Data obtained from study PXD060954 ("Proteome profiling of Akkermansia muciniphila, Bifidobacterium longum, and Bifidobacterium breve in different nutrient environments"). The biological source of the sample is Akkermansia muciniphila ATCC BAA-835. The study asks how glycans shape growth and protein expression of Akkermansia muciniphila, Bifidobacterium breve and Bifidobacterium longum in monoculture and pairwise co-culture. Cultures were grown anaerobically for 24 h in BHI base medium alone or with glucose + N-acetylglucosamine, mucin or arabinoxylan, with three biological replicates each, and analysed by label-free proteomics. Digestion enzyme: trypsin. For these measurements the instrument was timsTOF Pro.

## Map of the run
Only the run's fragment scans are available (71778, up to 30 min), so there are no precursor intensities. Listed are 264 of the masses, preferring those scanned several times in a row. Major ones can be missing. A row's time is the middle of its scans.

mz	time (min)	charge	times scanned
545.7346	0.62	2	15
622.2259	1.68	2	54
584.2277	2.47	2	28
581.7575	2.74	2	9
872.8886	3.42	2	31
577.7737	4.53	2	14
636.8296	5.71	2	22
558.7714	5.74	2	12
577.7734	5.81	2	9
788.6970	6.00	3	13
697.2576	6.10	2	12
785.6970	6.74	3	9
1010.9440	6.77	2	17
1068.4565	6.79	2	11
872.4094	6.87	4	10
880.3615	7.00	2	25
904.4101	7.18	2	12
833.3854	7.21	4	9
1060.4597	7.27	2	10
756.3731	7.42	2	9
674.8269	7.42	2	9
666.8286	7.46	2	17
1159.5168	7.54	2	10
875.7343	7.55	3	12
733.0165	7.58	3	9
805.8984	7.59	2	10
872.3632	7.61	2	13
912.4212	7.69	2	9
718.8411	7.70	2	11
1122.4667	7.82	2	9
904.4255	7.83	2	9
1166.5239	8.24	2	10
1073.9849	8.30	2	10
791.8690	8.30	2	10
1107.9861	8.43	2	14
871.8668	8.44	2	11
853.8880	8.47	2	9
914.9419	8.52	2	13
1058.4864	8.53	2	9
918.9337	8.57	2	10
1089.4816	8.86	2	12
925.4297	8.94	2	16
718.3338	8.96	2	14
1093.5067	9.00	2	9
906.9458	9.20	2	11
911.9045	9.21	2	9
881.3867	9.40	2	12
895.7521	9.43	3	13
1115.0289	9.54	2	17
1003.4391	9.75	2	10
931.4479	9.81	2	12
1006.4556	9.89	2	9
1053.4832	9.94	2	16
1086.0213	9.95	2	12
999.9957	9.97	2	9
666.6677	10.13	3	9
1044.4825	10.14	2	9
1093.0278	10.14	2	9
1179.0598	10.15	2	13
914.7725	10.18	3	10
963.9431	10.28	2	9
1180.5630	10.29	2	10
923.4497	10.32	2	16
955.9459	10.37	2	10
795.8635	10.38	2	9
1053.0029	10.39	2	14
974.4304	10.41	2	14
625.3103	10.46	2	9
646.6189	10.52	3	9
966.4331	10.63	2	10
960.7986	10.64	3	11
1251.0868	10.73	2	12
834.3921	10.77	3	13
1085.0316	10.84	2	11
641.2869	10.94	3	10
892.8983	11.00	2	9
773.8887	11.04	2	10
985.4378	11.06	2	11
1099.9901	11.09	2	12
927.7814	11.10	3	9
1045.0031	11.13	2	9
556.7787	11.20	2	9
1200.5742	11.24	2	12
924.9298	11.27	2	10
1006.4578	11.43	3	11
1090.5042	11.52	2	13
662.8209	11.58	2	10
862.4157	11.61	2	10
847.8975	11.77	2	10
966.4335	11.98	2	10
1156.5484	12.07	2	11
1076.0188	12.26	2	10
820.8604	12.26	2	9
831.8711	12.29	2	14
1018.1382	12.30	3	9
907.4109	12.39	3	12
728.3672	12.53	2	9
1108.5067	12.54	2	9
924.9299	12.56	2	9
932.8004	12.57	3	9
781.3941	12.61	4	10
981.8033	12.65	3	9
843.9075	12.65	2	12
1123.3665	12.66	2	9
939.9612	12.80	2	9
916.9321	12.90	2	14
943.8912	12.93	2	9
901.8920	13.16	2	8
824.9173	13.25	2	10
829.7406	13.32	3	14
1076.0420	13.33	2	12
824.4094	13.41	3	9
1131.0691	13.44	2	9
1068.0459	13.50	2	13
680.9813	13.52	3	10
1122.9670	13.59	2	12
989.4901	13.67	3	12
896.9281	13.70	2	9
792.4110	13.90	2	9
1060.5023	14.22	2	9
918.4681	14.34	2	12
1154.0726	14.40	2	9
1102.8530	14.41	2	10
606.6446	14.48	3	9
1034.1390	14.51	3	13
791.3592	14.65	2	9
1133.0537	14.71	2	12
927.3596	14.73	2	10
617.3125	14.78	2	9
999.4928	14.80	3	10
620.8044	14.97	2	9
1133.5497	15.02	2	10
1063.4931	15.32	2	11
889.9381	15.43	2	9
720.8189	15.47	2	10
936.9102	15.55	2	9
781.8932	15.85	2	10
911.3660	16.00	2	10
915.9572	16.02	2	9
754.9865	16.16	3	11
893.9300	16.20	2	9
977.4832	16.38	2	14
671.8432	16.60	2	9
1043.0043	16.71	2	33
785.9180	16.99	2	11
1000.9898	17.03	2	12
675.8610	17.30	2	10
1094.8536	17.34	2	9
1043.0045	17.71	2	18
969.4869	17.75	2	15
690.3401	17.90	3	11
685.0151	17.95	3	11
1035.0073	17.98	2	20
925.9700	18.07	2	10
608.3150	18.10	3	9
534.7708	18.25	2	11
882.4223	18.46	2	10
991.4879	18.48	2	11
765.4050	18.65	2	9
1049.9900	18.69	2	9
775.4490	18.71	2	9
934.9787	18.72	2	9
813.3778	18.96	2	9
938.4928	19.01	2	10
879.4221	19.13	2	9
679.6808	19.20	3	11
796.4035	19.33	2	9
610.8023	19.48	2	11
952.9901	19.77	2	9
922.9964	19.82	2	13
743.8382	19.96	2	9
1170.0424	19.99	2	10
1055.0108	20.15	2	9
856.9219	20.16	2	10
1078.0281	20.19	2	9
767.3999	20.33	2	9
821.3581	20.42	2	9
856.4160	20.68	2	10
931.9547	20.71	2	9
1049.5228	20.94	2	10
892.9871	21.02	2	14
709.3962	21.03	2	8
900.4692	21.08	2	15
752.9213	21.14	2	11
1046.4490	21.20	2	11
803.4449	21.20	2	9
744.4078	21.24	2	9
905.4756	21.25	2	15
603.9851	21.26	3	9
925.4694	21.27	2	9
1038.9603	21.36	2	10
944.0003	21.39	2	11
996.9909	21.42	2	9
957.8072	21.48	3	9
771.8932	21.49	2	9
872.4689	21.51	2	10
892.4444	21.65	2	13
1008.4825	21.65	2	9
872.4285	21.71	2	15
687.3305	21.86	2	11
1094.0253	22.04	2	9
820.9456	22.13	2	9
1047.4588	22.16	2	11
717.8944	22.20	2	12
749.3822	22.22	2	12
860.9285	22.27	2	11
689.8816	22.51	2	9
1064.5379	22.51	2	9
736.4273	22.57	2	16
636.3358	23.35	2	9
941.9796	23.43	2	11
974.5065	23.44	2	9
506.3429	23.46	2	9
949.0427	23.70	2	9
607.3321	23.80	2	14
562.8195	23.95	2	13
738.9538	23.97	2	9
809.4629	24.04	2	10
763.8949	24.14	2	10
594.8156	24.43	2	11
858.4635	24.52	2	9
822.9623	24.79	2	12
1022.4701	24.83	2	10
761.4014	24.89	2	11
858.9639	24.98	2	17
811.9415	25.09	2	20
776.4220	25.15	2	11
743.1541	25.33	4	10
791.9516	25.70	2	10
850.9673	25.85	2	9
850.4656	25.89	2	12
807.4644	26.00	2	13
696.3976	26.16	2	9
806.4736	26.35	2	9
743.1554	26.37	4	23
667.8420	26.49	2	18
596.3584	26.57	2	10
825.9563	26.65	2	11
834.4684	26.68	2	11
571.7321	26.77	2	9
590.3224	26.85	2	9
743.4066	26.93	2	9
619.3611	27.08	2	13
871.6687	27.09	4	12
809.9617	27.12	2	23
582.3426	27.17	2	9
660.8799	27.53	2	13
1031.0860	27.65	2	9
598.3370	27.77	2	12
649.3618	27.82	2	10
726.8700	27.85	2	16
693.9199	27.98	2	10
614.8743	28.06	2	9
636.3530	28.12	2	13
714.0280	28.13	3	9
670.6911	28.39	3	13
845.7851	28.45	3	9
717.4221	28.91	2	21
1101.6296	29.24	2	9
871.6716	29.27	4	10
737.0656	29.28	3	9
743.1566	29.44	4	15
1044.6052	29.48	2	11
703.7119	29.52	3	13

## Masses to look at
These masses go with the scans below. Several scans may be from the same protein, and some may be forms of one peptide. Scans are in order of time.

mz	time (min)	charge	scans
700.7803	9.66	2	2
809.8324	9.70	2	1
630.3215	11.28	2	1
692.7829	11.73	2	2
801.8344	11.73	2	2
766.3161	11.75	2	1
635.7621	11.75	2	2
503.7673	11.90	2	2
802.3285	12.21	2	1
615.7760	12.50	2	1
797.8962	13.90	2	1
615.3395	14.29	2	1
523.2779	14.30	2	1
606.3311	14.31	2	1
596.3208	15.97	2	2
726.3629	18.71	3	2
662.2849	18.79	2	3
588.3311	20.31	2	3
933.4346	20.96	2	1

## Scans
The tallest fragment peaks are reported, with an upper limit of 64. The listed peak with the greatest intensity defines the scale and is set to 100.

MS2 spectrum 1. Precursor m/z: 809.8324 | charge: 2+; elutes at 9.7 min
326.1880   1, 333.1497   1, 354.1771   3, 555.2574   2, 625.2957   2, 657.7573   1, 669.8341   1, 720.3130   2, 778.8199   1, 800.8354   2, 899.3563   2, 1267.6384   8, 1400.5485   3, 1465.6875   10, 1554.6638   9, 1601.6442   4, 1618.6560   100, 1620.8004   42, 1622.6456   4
Labelled peaks: 1618.6560 is precursor, 1400.5485 is y11, 720.3130 is b6, 899.3563 is y7, 800.8354 is precursor-H2O 2+, 333.1497 is b3
Hits:
* AFNSYHSETEM[Oxidation]MR 0.50
* AFNSYHSETEMM[Oxidation]R 0.40
The peaks do not settle the modification site.
Protein: Glycine dehydrogenase (decarboxylating) (gcvP, B2UNH4)

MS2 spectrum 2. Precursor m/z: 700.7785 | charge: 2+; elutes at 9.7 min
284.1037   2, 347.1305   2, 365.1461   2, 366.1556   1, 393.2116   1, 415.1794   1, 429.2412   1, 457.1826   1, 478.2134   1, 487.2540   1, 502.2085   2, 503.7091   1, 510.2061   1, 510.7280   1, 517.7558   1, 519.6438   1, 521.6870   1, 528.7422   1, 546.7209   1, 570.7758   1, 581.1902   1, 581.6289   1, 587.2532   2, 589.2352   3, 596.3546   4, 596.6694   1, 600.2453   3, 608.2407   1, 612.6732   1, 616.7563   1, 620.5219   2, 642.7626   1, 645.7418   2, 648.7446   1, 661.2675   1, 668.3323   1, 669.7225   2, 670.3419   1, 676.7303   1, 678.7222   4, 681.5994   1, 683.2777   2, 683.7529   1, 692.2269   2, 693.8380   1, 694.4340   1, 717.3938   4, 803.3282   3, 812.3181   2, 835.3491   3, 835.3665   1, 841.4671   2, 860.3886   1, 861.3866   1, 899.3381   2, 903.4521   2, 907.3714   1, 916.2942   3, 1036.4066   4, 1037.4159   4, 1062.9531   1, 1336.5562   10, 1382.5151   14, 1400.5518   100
Labelled peaks: 1400.5518 is precursor, 1037.4159 is y8 isotope, 1036.4066 is y8, 589.2352 is b5, 600.2453 is y9 2+, 502.2085 is b4, 365.1461 is b3, 347.1305 is b3-H2O, 812.3181 is y6, 683.2777 is y5, 510.2061 is y8-NH3 2+
Hits:
* NSYHSETEM[Oxidation]MR 0.30
* NSYHSETEMM[Oxidation]R 0.20
The peaks do not settle the modification site.
Protein: Glycine dehydrogenase (decarboxylating) (gcvP, B2UNH4), if the peptide is right

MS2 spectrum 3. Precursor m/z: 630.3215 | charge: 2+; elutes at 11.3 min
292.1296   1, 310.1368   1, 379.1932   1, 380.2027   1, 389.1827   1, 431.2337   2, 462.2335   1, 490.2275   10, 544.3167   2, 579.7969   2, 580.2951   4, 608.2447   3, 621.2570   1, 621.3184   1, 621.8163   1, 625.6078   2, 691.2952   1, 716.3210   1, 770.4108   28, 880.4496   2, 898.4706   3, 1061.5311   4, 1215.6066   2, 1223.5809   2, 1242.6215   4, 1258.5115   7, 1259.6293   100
Labelled peaks: 1259.6293 is precursor, 770.4108 is y7, 490.2275 is b4, 1061.5311 is y9, 898.4706 is y8, 579.7969 is y10 2+, 544.3167 is y5, 431.2337 is y4, 621.8163 is precursor-H2O 2+ isotope, 716.3210 is b6, 389.1827 is PYQ internal, 462.2335 is a4, 621.3184 is precursor-H2O 2+
Hits:
* TPYQPEIAQGR 0.99
Protein: Glycine dehydrogenase (decarboxylating) (gcvP, B2UNH4)

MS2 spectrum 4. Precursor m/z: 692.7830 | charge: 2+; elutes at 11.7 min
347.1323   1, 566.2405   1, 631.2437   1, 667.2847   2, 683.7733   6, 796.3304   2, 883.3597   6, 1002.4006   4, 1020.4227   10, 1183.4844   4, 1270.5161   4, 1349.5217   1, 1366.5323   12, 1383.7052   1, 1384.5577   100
Labelled peaks: 1384.5577 is precursor, 1020.4227 is y8, 883.3597 is y7, 683.7733 is precursor-H2O 2+, 1270.5161 is y10, 1183.4844 is y9, 667.2847 is y5, 796.3304 is y6, 347.1323 is b3-H2O, 566.2405 is y4
Hits:
* NSYHSETEMMR 0.99
Protein: Glycine dehydrogenase (decarboxylating) (gcvP, B2UNH4)

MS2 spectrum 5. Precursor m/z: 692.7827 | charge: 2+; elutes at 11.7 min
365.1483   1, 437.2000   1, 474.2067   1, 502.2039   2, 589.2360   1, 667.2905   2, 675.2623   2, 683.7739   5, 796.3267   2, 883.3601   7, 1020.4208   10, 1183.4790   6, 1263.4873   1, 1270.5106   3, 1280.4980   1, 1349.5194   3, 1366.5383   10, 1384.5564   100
The same precursor as scan 4 and at about the same time. Shared peaks include that scan's y5, y6, y7, y8, y9 and y10.
Labelled peaks: 1384.5564 is precursor, 1020.4208 is y8, 883.3601 is y7, 1183.4790 is y9, 683.7739 is precursor-H2O 2+, 1270.5106 is y10, 502.2039 is b4, 796.3267 is y6, 667.2905 is y5, 589.2360 is b5, 437.2000 is y3, 474.2067 is a4, 365.1483 is b3
Hits:
* NSYHSETEMMR 0.99
Protein: Glycine dehydrogenase (decarboxylating) (gcvP, B2UNH4)

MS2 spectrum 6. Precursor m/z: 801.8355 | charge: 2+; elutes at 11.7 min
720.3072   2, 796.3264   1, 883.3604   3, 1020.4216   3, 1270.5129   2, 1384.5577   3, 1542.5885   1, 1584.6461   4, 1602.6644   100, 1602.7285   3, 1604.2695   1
Against scan 4, the neutral mass is about 218.11 Da heavier. Recurring here: scan 4's y6, y7, y8 and y10.
Labelled peaks: 1602.6644 is precursor, 1384.5577 is y11, 883.3604 is y7, 1020.4216 is y8, 720.3072 is b6, 1270.5129 is y10, 796.3264 is y6
Hits:
* AFNSYHSETEMMR 0.90
Protein: Glycine dehydrogenase (decarboxylating) (gcvP, B2UNH4)

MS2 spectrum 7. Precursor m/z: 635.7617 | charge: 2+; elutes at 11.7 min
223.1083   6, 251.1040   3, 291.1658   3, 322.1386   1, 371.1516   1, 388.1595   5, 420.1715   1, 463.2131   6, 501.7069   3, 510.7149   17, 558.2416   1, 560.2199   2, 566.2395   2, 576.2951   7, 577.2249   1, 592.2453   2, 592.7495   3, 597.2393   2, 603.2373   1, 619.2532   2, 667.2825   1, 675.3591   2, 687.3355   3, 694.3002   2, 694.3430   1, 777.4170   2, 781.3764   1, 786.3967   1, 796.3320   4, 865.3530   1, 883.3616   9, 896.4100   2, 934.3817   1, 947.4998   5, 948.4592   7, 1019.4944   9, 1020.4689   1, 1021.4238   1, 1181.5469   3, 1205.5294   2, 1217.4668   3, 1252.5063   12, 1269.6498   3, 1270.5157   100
Compared with scan 5, the neutral mass is about 114.04 Da lighter. The peaks in common include scan 5's y5, y6 and y7. Shifted by that mass: scan 5's b3 to 251.1040 (b2 here), b4 to 388.1595 (b3 here).
Labelled peaks: 1270.5157 is precursor, 510.7149 is y8 2+, 883.3616 is y7, 223.1083 is a2, 388.1595 is b3, 796.3320 is y6, 501.7069 is y8-H2O 2+, 592.7495 is y9 2+ isotope, 251.1040 is b2, 592.2453 is y9 2+, 566.2395 is y4, 667.2825 is y5, 865.3530 is y7-H2O, 420.1715 is y3-NH3
Hits:
* SYHSETEMMR 0.99
Protein: Glycine dehydrogenase (decarboxylating) (gcvP, B2UNH4)

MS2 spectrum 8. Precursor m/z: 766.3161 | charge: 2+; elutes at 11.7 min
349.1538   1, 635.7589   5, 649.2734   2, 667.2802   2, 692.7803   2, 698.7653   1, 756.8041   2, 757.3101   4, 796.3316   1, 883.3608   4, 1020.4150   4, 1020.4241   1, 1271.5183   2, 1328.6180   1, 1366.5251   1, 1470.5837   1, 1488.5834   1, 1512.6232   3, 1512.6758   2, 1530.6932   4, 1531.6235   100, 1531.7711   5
Relative to scan 6, the neutral mass is about 71.04 Da lighter. Recurring here: that scan's y6, y7 and y8. Moved by the same mass: scan 6's b6 to 649.2734 (b5 here).
Labelled peaks: 1531.6235 is precursor, 635.7589 is y10 2+, 757.3101 is precursor-H2O 2+, 883.3608 is y7, 649.2734 is b5, 692.7803 is y11 2+, 667.2802 is y5, 349.1538 is b3, 1020.4241 is y8, 796.3316 is y6, 1366.5251 is y11-H2O
Hits:
* FNSYHSETEMMR 0.99
Protein: Glycine dehydrogenase (decarboxylating) (gcvP, B2UNH4)

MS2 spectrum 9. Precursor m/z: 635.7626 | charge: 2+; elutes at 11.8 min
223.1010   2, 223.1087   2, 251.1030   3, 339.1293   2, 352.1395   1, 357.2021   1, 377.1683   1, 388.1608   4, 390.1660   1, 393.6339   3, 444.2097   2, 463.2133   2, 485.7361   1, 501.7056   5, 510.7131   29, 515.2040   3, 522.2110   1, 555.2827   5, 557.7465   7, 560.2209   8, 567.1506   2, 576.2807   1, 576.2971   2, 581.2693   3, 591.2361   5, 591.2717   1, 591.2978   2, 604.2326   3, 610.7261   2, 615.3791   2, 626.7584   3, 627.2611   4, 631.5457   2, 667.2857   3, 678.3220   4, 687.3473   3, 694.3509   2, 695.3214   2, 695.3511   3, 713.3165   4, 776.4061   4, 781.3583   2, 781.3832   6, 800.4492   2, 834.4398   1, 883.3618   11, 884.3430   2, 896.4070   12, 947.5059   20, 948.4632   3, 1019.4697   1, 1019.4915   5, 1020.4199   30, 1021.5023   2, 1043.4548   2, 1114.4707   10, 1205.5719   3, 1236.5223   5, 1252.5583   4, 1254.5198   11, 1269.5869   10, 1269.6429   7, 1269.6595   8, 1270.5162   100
The same neutral mass and time as scan 7, whose b2, b3, y5, y7 and y8 2+ recur. So it is probably the same peptide, though this scan can't settle it alone.
Labelled peaks: none
Hits: not identified

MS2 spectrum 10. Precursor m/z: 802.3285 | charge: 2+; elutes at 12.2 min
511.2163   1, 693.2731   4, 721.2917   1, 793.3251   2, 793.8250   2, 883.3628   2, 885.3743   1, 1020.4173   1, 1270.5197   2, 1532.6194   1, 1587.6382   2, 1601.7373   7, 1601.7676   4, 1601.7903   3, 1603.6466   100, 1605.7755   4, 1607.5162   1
Against scan 6, this peptide measures about 0.99 Da heavier. Recurring here: scan 6's y7, y8 and y10. Shifted by that mass: that scan's b6 to 721.2917.
Labelled peaks: 1603.6466 is precursor, 693.2731 is y11 2+, 793.8250 is precursor-NH3 2+, 1270.5197 is y10, 793.3251 is precursor-H2O 2+, 883.3628 is y7, 1532.6194 is y12, 721.2917 is b6, 1020.4173 is y8
Hits:
* AFN[Deamidated]SYHSETEMMR 0.90
Protein: Glycine dehydrogenase (decarboxylating) (gcvP, B2UNH4)

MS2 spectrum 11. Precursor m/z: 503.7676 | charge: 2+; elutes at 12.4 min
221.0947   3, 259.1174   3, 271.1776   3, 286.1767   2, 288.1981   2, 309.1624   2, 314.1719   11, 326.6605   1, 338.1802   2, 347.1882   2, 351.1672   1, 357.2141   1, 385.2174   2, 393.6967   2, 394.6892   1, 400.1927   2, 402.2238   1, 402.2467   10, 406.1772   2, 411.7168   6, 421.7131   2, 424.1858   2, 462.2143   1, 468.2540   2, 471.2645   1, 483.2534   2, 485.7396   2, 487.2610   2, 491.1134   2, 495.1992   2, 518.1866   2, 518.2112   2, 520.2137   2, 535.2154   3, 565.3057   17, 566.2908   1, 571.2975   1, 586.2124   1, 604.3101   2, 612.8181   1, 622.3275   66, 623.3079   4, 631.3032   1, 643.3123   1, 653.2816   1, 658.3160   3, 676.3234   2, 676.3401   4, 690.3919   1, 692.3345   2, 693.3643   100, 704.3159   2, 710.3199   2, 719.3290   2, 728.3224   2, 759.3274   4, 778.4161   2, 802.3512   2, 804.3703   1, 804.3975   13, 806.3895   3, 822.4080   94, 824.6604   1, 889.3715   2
Labelled peaks: 693.3643 is y6, 822.4080 is y7, 622.3275 is y5, 565.3057 is y4, 804.3975 is y7-H2O, 314.1719 is b3, 402.2467 is y3, 411.7168 is y7 2+, 676.3401 is y6-NH3, 271.1776 is y2-NH3, 385.2174 is y3-NH3, 347.1882 is y6 2+, 286.1767 is a3, 288.1981 is y2, 719.3290 is b7, 468.2540 is y8 2+
Hits:
* ALEAGYNIR 0.99
Protein: Glycine dehydrogenase (decarboxylating) (gcvP, B2UNH4)

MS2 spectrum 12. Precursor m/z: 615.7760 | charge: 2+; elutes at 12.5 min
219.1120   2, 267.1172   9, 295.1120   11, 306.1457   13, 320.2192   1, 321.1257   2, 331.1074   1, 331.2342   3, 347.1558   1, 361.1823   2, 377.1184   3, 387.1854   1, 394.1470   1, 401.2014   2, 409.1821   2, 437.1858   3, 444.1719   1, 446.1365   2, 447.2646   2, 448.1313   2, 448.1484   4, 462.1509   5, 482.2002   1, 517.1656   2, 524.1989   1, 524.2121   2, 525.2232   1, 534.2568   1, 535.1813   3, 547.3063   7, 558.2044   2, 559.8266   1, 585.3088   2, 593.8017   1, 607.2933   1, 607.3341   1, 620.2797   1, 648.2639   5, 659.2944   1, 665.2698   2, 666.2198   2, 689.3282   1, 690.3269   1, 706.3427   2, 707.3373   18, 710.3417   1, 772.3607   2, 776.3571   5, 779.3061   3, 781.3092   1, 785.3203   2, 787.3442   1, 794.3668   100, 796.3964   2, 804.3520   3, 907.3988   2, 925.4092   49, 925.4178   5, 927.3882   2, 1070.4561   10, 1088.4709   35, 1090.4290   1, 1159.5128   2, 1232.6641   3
Labelled peaks: 794.3668 is y7, 925.4092 is y8, 1088.4709 is y9, 707.3373 is y6, 306.1457 is b3, 295.1120 is YM internal, 1070.4561 is y9-H2O, 267.1172 is YM-CO internal, 547.3063 is y5, 776.3571 is y7-H2O, 448.1484 is C[Carbamidomethyl]TDA internal, 331.2342 is y3, 437.1858 is b4, 907.3988 is y8-H2O, 401.2014 is TDAL internal, 1159.5128 is y10, 524.2121 is b5, 689.3282 is y6-H2O
Hits:
* AAYMSC[Carbamidomethyl]TDALK 0.99
Protein: Glycine dehydrogenase (decarboxylating) (gcvP, B2UNH4)

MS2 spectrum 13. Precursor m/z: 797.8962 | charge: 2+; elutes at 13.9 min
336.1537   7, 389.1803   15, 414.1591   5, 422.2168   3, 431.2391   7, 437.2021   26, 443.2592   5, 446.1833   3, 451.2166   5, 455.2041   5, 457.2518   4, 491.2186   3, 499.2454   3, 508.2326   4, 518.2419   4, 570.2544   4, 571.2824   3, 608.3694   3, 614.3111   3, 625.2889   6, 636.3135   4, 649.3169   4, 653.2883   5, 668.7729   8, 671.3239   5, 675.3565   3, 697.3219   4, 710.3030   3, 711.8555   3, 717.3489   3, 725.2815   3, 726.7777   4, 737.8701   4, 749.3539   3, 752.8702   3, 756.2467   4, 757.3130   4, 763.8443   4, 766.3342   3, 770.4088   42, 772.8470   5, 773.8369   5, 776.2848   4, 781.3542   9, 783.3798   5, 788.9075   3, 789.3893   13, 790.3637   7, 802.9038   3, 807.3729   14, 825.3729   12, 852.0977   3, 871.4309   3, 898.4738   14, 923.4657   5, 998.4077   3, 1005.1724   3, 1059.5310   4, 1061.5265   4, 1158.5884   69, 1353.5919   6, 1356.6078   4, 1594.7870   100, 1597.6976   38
Compared with scan 3, this peptide measures about 335.15 Da heavier. Shared peaks include scan 3's y4, y7, y8 and y9. Shifted by that mass: scan 3's b4 to 825.3729 (b7 here).
Labelled peaks: 1594.7870 is precursor, 1158.5884 is y10, 770.4088 is y7, 437.2021 is b4, 389.1803 is PYQ internal, 898.4738 is y8, 807.3729 is b7-H2O, 789.3893 is precursor-NH3 2+, 825.3729 is b7, 336.1537 is b3, 431.2391 is y4, 1061.5265 is y9, 697.3219 is b6, 711.8555 is y12 2+, 571.2824 is y10-NH3 2+
Hits:
* TAYTPYQPEIAQGR 0.99
Protein: Glycine dehydrogenase (decarboxylating) (gcvP, B2UNH4)

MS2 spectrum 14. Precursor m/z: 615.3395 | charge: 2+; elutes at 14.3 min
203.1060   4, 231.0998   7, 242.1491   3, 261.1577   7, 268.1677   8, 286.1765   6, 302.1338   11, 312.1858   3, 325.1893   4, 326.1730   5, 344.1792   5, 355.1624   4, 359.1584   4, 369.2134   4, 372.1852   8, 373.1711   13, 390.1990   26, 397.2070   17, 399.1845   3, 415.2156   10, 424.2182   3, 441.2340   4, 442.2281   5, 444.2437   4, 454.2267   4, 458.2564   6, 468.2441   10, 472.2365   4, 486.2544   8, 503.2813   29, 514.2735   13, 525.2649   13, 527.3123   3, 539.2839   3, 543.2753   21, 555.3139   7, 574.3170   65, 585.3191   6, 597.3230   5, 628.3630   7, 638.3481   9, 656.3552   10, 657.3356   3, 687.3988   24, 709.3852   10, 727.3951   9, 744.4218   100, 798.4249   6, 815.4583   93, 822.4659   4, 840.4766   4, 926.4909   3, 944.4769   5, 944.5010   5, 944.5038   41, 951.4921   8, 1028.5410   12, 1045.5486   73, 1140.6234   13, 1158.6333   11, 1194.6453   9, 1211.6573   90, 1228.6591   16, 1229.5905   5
Labelled peaks: 744.4218 is y7, 815.4583 is y8, 1045.5486 is y10, 574.3170 is y5, 944.5038 is y9, 503.2813 is y4, 390.1990 is y3, 687.3988 is y6, 543.2753 is b6, 397.2070 is b4-H2O, 525.2649 is b6-H2O, 514.2735 is y10-H2O 2+, 373.1711 is y3-NH3, 1140.6234 is y11-H2O, 1158.6333 is y11, 302.1338 is TEA internal, 415.2156 is b4, 468.2441 is b5-H2O, 656.3552 is b7, 709.3852 is b8-H2O, 638.3481 is b7-H2O, 727.3951 is b8, 486.2544 is b5, 372.1852 is y3-H2O, 268.1677 is b3-H2O, 261.1577 is y2, 628.3630 is a7, 286.1765 is b3, 798.4249 is y8-NH3, 458.2564 is a5, 344.1792 is LTE internal, 822.4659 is b9-H2O, 840.4766 is b9, 242.1491 is AGI internal, 926.4909 is y9-H2O
Hits:
* ALTEAGIAIENK 0.99
Protein: Glycine dehydrogenase (decarboxylating) (gcvP, B2UNH4)

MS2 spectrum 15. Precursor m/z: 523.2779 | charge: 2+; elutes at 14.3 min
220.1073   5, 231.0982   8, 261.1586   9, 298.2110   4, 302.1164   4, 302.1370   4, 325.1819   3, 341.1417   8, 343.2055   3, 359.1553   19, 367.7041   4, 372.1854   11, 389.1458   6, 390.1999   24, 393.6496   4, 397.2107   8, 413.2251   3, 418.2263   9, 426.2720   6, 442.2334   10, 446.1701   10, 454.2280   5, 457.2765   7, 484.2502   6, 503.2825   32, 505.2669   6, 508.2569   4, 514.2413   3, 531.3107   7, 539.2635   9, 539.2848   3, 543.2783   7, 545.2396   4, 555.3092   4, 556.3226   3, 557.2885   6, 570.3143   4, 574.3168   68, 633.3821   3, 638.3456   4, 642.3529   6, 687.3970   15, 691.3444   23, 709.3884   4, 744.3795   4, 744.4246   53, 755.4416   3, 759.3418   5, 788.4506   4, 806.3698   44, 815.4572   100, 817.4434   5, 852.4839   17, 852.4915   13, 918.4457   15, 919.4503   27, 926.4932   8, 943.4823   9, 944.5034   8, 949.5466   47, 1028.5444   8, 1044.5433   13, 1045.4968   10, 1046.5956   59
Against scan 14, this peptide measures about 184.12 Da lighter. Shared peaks include scan 14's y2, y3, y4, y5, y6, y7, y8 and y9. Moved by the same mass: that scan's b4 to 231.0982 (b2 here), b5 to 302.1370 (b3 here), b6 to 359.1553 (b4 here), b8 to 543.2783 (b6 here).
Labelled peaks: 815.4572 is y8, 574.3168 is y5, 744.4246 is y7, 503.2825 is y4, 390.1999 is y3, 359.1553 is b4, 687.3970 is y6, 372.1854 is y3-H2O, 261.1586 is y2, 926.4932 is y9-H2O, 231.0982 is b2, 341.1417 is b4-H2O, 944.5034 is y9, 543.2783 is b6, 557.2885 is y5-NH3, 454.2280 is b5-H2O, 638.3456 is b7-H2O, 302.1370 is b3, 298.2110 is IAI internal
Hits:
* TEAGIAIENK 0.99
Protein: Glycine dehydrogenase (decarboxylating) (gcvP, B2UNH4)

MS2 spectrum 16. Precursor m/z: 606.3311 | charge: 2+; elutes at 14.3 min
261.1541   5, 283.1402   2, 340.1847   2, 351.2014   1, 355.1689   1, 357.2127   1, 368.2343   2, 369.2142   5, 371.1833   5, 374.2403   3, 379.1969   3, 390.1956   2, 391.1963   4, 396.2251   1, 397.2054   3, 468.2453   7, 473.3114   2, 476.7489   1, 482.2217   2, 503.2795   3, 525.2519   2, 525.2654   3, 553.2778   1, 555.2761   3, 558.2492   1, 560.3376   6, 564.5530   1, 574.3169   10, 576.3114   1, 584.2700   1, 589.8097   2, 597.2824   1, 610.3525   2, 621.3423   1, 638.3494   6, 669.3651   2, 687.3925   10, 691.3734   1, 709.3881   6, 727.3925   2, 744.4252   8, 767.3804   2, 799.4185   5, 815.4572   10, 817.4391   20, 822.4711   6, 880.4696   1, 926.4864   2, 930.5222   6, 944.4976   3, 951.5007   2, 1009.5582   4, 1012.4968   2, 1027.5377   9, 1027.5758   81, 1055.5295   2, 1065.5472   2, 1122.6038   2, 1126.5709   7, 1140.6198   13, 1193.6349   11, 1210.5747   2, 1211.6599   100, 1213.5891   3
Compared with scan 14, this peptide measures about 18.02 Da lighter. Shared peaks include that scan's y2, y3, y4, y5, y6, y7, y8 and y9. Shifted by that mass: scan 14's b4 to 397.2054, b5 to 468.2453, b6 to 525.2654, b7 to 638.3494, b8 to 709.3881.
Labelled peaks: 1211.6599 is precursor, 1140.6198 is y11, 815.4572 is y8, 687.3925 is y6, 574.3169 is y5, 1027.5377 is y10, 744.4252 is y7, 468.2453 is b5, 638.3494 is b7, 822.4711 is b9, 709.3881 is b8, 369.2142 is a4, 261.1541 is y2, 944.4976 is y9, 525.2654 is b6, 379.1969 is b4-H2O, 397.2054 is b4, 503.2795 is y4, 727.3925 is y7-NH3, 390.1956 is y3, 951.5007 is b10, 610.3525 is a7, 1122.6038 is y11-H2O, 1065.5472 is b11, 926.4864 is y9-H2O, 691.3734 is b8-H2O
Hits:
* ALT[Dehydrated]EAGIAIENK 0.85
Protein: Glycine dehydrogenase (decarboxylating) (gcvP, B2UNH4)

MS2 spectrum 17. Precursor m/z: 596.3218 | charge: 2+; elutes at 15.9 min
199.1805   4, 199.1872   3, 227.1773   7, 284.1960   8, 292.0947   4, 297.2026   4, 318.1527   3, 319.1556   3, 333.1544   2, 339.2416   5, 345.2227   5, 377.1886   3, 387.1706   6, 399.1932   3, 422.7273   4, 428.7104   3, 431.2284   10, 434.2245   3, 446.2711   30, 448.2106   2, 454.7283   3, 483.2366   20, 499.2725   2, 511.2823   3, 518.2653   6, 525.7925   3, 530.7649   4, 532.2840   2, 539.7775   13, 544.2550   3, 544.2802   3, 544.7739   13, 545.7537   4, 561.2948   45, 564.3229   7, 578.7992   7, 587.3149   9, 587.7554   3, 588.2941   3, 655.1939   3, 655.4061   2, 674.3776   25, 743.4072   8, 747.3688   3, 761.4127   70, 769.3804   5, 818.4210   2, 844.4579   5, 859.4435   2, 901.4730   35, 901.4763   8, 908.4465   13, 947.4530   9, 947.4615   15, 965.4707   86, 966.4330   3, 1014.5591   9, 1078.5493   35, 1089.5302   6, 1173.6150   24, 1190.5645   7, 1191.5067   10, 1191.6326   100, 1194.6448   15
Labelled peaks: 1191.6326 is precursor, 965.4707 is y9, 761.4127 is y7, 561.2948 is y5, 1078.5493 is y10, 901.4730 is y9-CH4SO, 446.2711 is y4, 674.3776 is y6, 483.2366 is y9 2+, 947.4615 is y9-H2O, 539.7775 is y10 2+, 908.4465 is y8, 431.2284 is b4, 587.3149 is precursor-H2O 2+, 1014.5591 is y10-CH4SO, 284.1960 is b3, 743.4072 is y7-H2O, 564.3229 is precursor-CH4SO 2+, 227.1773 is b2, 518.2653 is b5, 345.2227 is y3, 199.1805 is a2, 292.0947 is GM[Oxidation]S internal, 422.7273 is y8-CH4SO 2+, 544.2802 is y5-NH3, 454.7283 is y8 2+
Hits:
* LIGM[Oxidation]SIDTLGR 0.99
Protein: Glycine dehydrogenase (decarboxylating) (gcvP, B2UNH4)

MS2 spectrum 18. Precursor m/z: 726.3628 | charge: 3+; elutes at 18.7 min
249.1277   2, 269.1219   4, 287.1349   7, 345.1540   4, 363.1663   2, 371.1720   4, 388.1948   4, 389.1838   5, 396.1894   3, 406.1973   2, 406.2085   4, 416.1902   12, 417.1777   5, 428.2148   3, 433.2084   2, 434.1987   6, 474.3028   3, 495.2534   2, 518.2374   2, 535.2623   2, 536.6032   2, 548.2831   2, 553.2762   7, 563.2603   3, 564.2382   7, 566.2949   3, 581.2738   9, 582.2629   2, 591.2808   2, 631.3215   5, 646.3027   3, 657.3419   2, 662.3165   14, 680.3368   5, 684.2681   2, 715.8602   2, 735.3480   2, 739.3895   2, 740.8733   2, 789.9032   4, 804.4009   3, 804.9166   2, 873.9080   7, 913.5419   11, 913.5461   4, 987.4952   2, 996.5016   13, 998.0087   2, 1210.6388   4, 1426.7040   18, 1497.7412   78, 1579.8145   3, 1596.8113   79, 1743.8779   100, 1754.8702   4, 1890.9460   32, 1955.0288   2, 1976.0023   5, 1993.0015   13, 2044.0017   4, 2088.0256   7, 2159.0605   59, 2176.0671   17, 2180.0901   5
Labelled peaks: 1743.8779 is y15, 1596.8113 is y14, 1497.7412 is y13, 1890.9460 is y16, 1426.7040 is y12, 996.5016 is y17 2+, 416.1902 is b4-H2O, 581.2738 is b5, 287.1349 is b3, 564.2382 is b5-NH3, 2088.0256 is y18-H2O, 553.2762 is a5, 434.1987 is b4, 680.3368 is b6, 417.1777 is b4-NH3, 1210.6388 is y10, 789.9032 is y14-H2O 2+, 406.2085 is a4, 913.5461 is y8, 269.1219 is b3-H2O, 345.1540 is NTF-H2O internal, 396.1894 is TFF internal, 563.2603 is b5-H2O, 474.3028 is y4, 363.1663 is NTF internal, 987.4952 is y17-H2O 2+, 433.2084 is FVAD internal
Hits:
* ANTFFVADTC[Carbamidomethyl]HPQTISVIR 0.99
Protein: Glycine dehydrogenase (decarboxylating) (gcvP, B2UNH4)

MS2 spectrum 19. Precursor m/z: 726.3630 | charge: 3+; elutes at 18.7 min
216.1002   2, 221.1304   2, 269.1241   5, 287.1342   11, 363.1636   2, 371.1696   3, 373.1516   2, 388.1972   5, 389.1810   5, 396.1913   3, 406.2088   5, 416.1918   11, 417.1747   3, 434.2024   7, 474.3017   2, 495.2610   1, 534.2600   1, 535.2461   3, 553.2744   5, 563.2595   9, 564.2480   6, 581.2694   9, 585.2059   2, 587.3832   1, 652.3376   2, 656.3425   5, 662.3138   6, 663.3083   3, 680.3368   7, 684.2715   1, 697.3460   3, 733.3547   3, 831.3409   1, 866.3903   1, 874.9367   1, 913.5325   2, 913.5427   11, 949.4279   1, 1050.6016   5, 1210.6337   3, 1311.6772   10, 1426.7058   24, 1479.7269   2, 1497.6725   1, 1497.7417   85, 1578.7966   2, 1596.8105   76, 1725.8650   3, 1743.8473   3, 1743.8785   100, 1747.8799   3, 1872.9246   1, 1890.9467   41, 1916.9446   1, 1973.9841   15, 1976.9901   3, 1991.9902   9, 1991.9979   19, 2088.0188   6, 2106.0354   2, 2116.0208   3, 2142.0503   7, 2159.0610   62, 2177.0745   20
Same precursor as scan 18 and at about the same time. Shared peaks include that scan's y4, y8, y10, y12, y13, y14, y15 and y16.
Labelled peaks: 1743.8785 is y15, 1497.7417 is y13, 1596.8105 is y14, 1890.9467 is y16, 1426.7058 is y12, 2177.0745 is precursor, 1991.9979 is y17, 1973.9841 is y17-H2O, 913.5427 is y8, 416.1918 is b4-H2O, 287.1342 is b3, 1311.6772 is y11, 581.2694 is b5, 563.2595 is b5-H2O, 434.2024 is b4, 680.3368 is b6, 2088.0188 is y18-H2O, 564.2480 is b5-NH3, 269.1241 is b3-H2O, 406.2088 is a4, 656.3425 is y11 2+, 553.2744 is a5, 1050.6016 is y9, 663.3083 is b6-NH3, 417.1747 is b4-NH3, 396.1913 is TFF internal, 1725.8650 is y15-H2O, 1210.6337 is y10, 1479.7269 is y13-H2O, 1578.7966 is y14-H2O, 2106.0354 is y18, 363.1636 is NTF internal, 474.3017 is y4, 587.3832 is y5, 1872.9246 is y16-H2O, 495.2610 is TFFV internal
Hits:
* ANTFFVADTC[Carbamidomethyl]HPQTISVIR 0.99
Protein: Glycine dehydrogenase (decarboxylating) (gcvP, B2UNH4)

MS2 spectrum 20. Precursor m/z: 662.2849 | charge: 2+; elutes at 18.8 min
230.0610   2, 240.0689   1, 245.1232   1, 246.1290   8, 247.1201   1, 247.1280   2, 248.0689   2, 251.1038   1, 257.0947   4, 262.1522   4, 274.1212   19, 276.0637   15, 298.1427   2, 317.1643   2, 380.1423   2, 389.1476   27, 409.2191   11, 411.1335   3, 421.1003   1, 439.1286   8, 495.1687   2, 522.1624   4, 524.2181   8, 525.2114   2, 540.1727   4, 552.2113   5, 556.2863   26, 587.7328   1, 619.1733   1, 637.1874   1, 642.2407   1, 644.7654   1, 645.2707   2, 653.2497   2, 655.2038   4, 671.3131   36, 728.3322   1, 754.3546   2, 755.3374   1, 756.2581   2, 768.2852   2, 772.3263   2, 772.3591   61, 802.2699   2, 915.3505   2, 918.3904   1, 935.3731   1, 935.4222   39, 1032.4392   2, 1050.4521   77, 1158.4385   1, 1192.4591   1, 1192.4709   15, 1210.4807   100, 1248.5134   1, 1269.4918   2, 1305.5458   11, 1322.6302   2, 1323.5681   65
Labelled peaks: 1210.4807 is y9, 1050.4521 is y8, 1323.5681 is precursor, 772.3591 is y6, 935.4222 is y7, 671.3131 is y5, 389.1476 is b3, 556.2863 is y4, 274.1212 is b2, 276.0637 is C[Carbamidomethyl]D internal, 1192.4709 is y9-H2O, 409.2191 is y3, 439.1286 is C[Carbamidomethyl]DY internal, 246.1290 is a2, 524.2181 is a4, 552.2113 is b4, 540.1727 is C[Carbamidomethyl]DYT internal, 262.1522 is y2, 754.3546 is y6-H2O, 768.2852 is b6, 915.3505 is b7, 248.0689 is C[Carbamidomethyl]D-CO internal, 1032.4392 is y8-H2O, 380.1423 is DYT internal, 495.1687 is DYTD internal, 245.1232 is y2-NH3, 755.3374 is y6-NH3, 918.3904 is y7-NH3
Hits:
* IC[Carbamidomethyl]DYTDFFSR 0.99
Protein: Glycine dehydrogenase (decarboxylating) (gcvP, B2UNH4)

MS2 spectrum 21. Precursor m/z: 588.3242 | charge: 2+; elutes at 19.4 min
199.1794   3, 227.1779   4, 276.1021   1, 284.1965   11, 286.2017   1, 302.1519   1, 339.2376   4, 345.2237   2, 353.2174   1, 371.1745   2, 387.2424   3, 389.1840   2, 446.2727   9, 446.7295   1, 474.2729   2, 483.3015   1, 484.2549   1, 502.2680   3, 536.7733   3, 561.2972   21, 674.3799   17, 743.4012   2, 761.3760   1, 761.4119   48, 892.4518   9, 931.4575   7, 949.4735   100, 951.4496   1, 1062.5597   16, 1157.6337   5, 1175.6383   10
Relative to scan 17, the neutral mass is about 16.00 Da lighter. Shared peaks include that scan's b2, b3, y3, y4, y5, y6 and y7. Moved by the same mass, divided by the ion's charge: that scan's b5 to 502.2680, y8 to 892.4518, y8 2+ to 446.7295, y9 to 949.4735, y10 to 1062.5597.
Labelled peaks: 949.4735 is y9, 761.4119 is y7, 561.2972 is y5, 674.3799 is y6, 1062.5597 is y10, 284.1965 is b3, 1175.6383 is precursor, 892.4518 is y8, 446.2727 is y4, 931.4575 is y9-H2O, 227.1779 is b2, 199.1794 is a2, 502.2680 is b5, 743.4012 is y7-H2O, 345.2237 is y3, 389.1840 is IGMS internal, 474.2729 is a5, 484.2549 is b5-H2O, 446.7295 is y8 2+, 302.1519 is IGM internal, 276.1021 is GMS internal
Hits:
* LIGMSIDTLGR 0.99
Protein: Glycine dehydrogenase (decarboxylating) (gcvP, B2UNH4)

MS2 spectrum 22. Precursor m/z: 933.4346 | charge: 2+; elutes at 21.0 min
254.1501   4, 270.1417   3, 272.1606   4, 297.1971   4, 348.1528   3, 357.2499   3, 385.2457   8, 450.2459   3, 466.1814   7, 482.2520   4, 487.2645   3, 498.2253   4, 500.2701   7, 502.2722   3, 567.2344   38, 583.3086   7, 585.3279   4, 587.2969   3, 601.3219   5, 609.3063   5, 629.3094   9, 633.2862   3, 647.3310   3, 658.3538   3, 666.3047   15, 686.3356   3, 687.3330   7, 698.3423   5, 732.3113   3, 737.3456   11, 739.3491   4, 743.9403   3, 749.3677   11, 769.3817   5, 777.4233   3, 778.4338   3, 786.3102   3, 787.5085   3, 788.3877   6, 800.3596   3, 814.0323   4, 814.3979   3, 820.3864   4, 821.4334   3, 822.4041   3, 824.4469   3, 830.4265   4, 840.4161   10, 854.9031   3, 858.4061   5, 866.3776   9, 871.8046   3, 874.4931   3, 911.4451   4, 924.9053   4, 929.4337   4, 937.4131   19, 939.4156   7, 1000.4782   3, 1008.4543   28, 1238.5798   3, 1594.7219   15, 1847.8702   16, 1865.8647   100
Labelled peaks: 1865.8647 is precursor, 567.2344 is y4, 1008.4543 is y9, 937.4131 is y8, 666.3047 is y5, 1594.7219 is y15, 737.3456 is y6, 840.4161 is b9-H2O, 629.3094 is b6, 866.3776 is y7, 385.2457 is b4, 466.1814 is y3, 500.2701 is b5, 858.4061 is b9, 769.3817 is b8-H2O, 911.4451 is b10-H2O, 924.9053 is precursor-NH3 2+, 929.4337 is b10, 254.1501 is b3-H2O, 272.1606 is b3, 482.2520 is b5-H2O, 830.4265 is a9, 357.2499 is a4, 686.3356 is b7, 1000.4782 is b11, 732.3113 is y14-H2O 2+
Hits:
* ASLLDEGTAAAEAVTMC[Carbamidomethyl]R 0.99
Protein: Glycine dehydrogenase (decarboxylating) (gcvP, B2UNH4)

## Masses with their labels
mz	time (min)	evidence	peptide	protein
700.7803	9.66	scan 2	NSYHSETEM[Oxidation]MR (only a guess)	gcvP, if the peptide is right
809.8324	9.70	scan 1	AFNSYHSETEM[Oxidation]MR (site uncertain)	gcvP
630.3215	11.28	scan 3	TPYQPEIAQGR	gcvP
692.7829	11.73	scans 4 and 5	NSYHSETEMMR	gcvP
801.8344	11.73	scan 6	AFNSYHSETEMMR	gcvP
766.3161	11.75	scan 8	FNSYHSETEMMR	gcvP
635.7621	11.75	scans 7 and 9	SYHSETEMMR	gcvP
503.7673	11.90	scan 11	ALEAGYNIR	gcvP
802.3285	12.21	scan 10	AFN[Deamidated]SYHSETEMMR	gcvP
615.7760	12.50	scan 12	AAYMSC[Carbamidomethyl]TDALK	gcvP
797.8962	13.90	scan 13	TAYTPYQPEIAQGR	gcvP
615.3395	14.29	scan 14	ALTEAGIAIENK	gcvP
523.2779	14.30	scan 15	TEAGIAIENK	gcvP
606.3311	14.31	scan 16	ALT[Dehydrated]EAGIAIENK	gcvP
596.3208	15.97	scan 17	LIGM[Oxidation]SIDTLGR	gcvP
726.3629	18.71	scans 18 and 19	ANTFFVADTC[Carbamidomethyl]HPQTISVIR	gcvP
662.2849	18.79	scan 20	IC[Carbamidomethyl]DYTDFFSR	gcvP
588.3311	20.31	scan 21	LIGMSIDTLGR	gcvP
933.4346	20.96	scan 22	ASLLDEGTAAAEAVTMC[Carbamidomethyl]R	gcvP

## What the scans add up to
- Scans 1, 3, 4, 5, 6, 7, 8, 10, 11, 12, 13, 14, 15, 16, 17, 18, 19, 20, 21 and 22: 14 peptides of Glycine dehydrogenase (decarboxylating) (gcvP, B2UNH4). These scans cover residues 103-116, 138-155, 161-179, 220-229, 278-288, 295-305, 368-379, 400-408 and 466-478 of its 948 residues. Scan 2 may belong here too.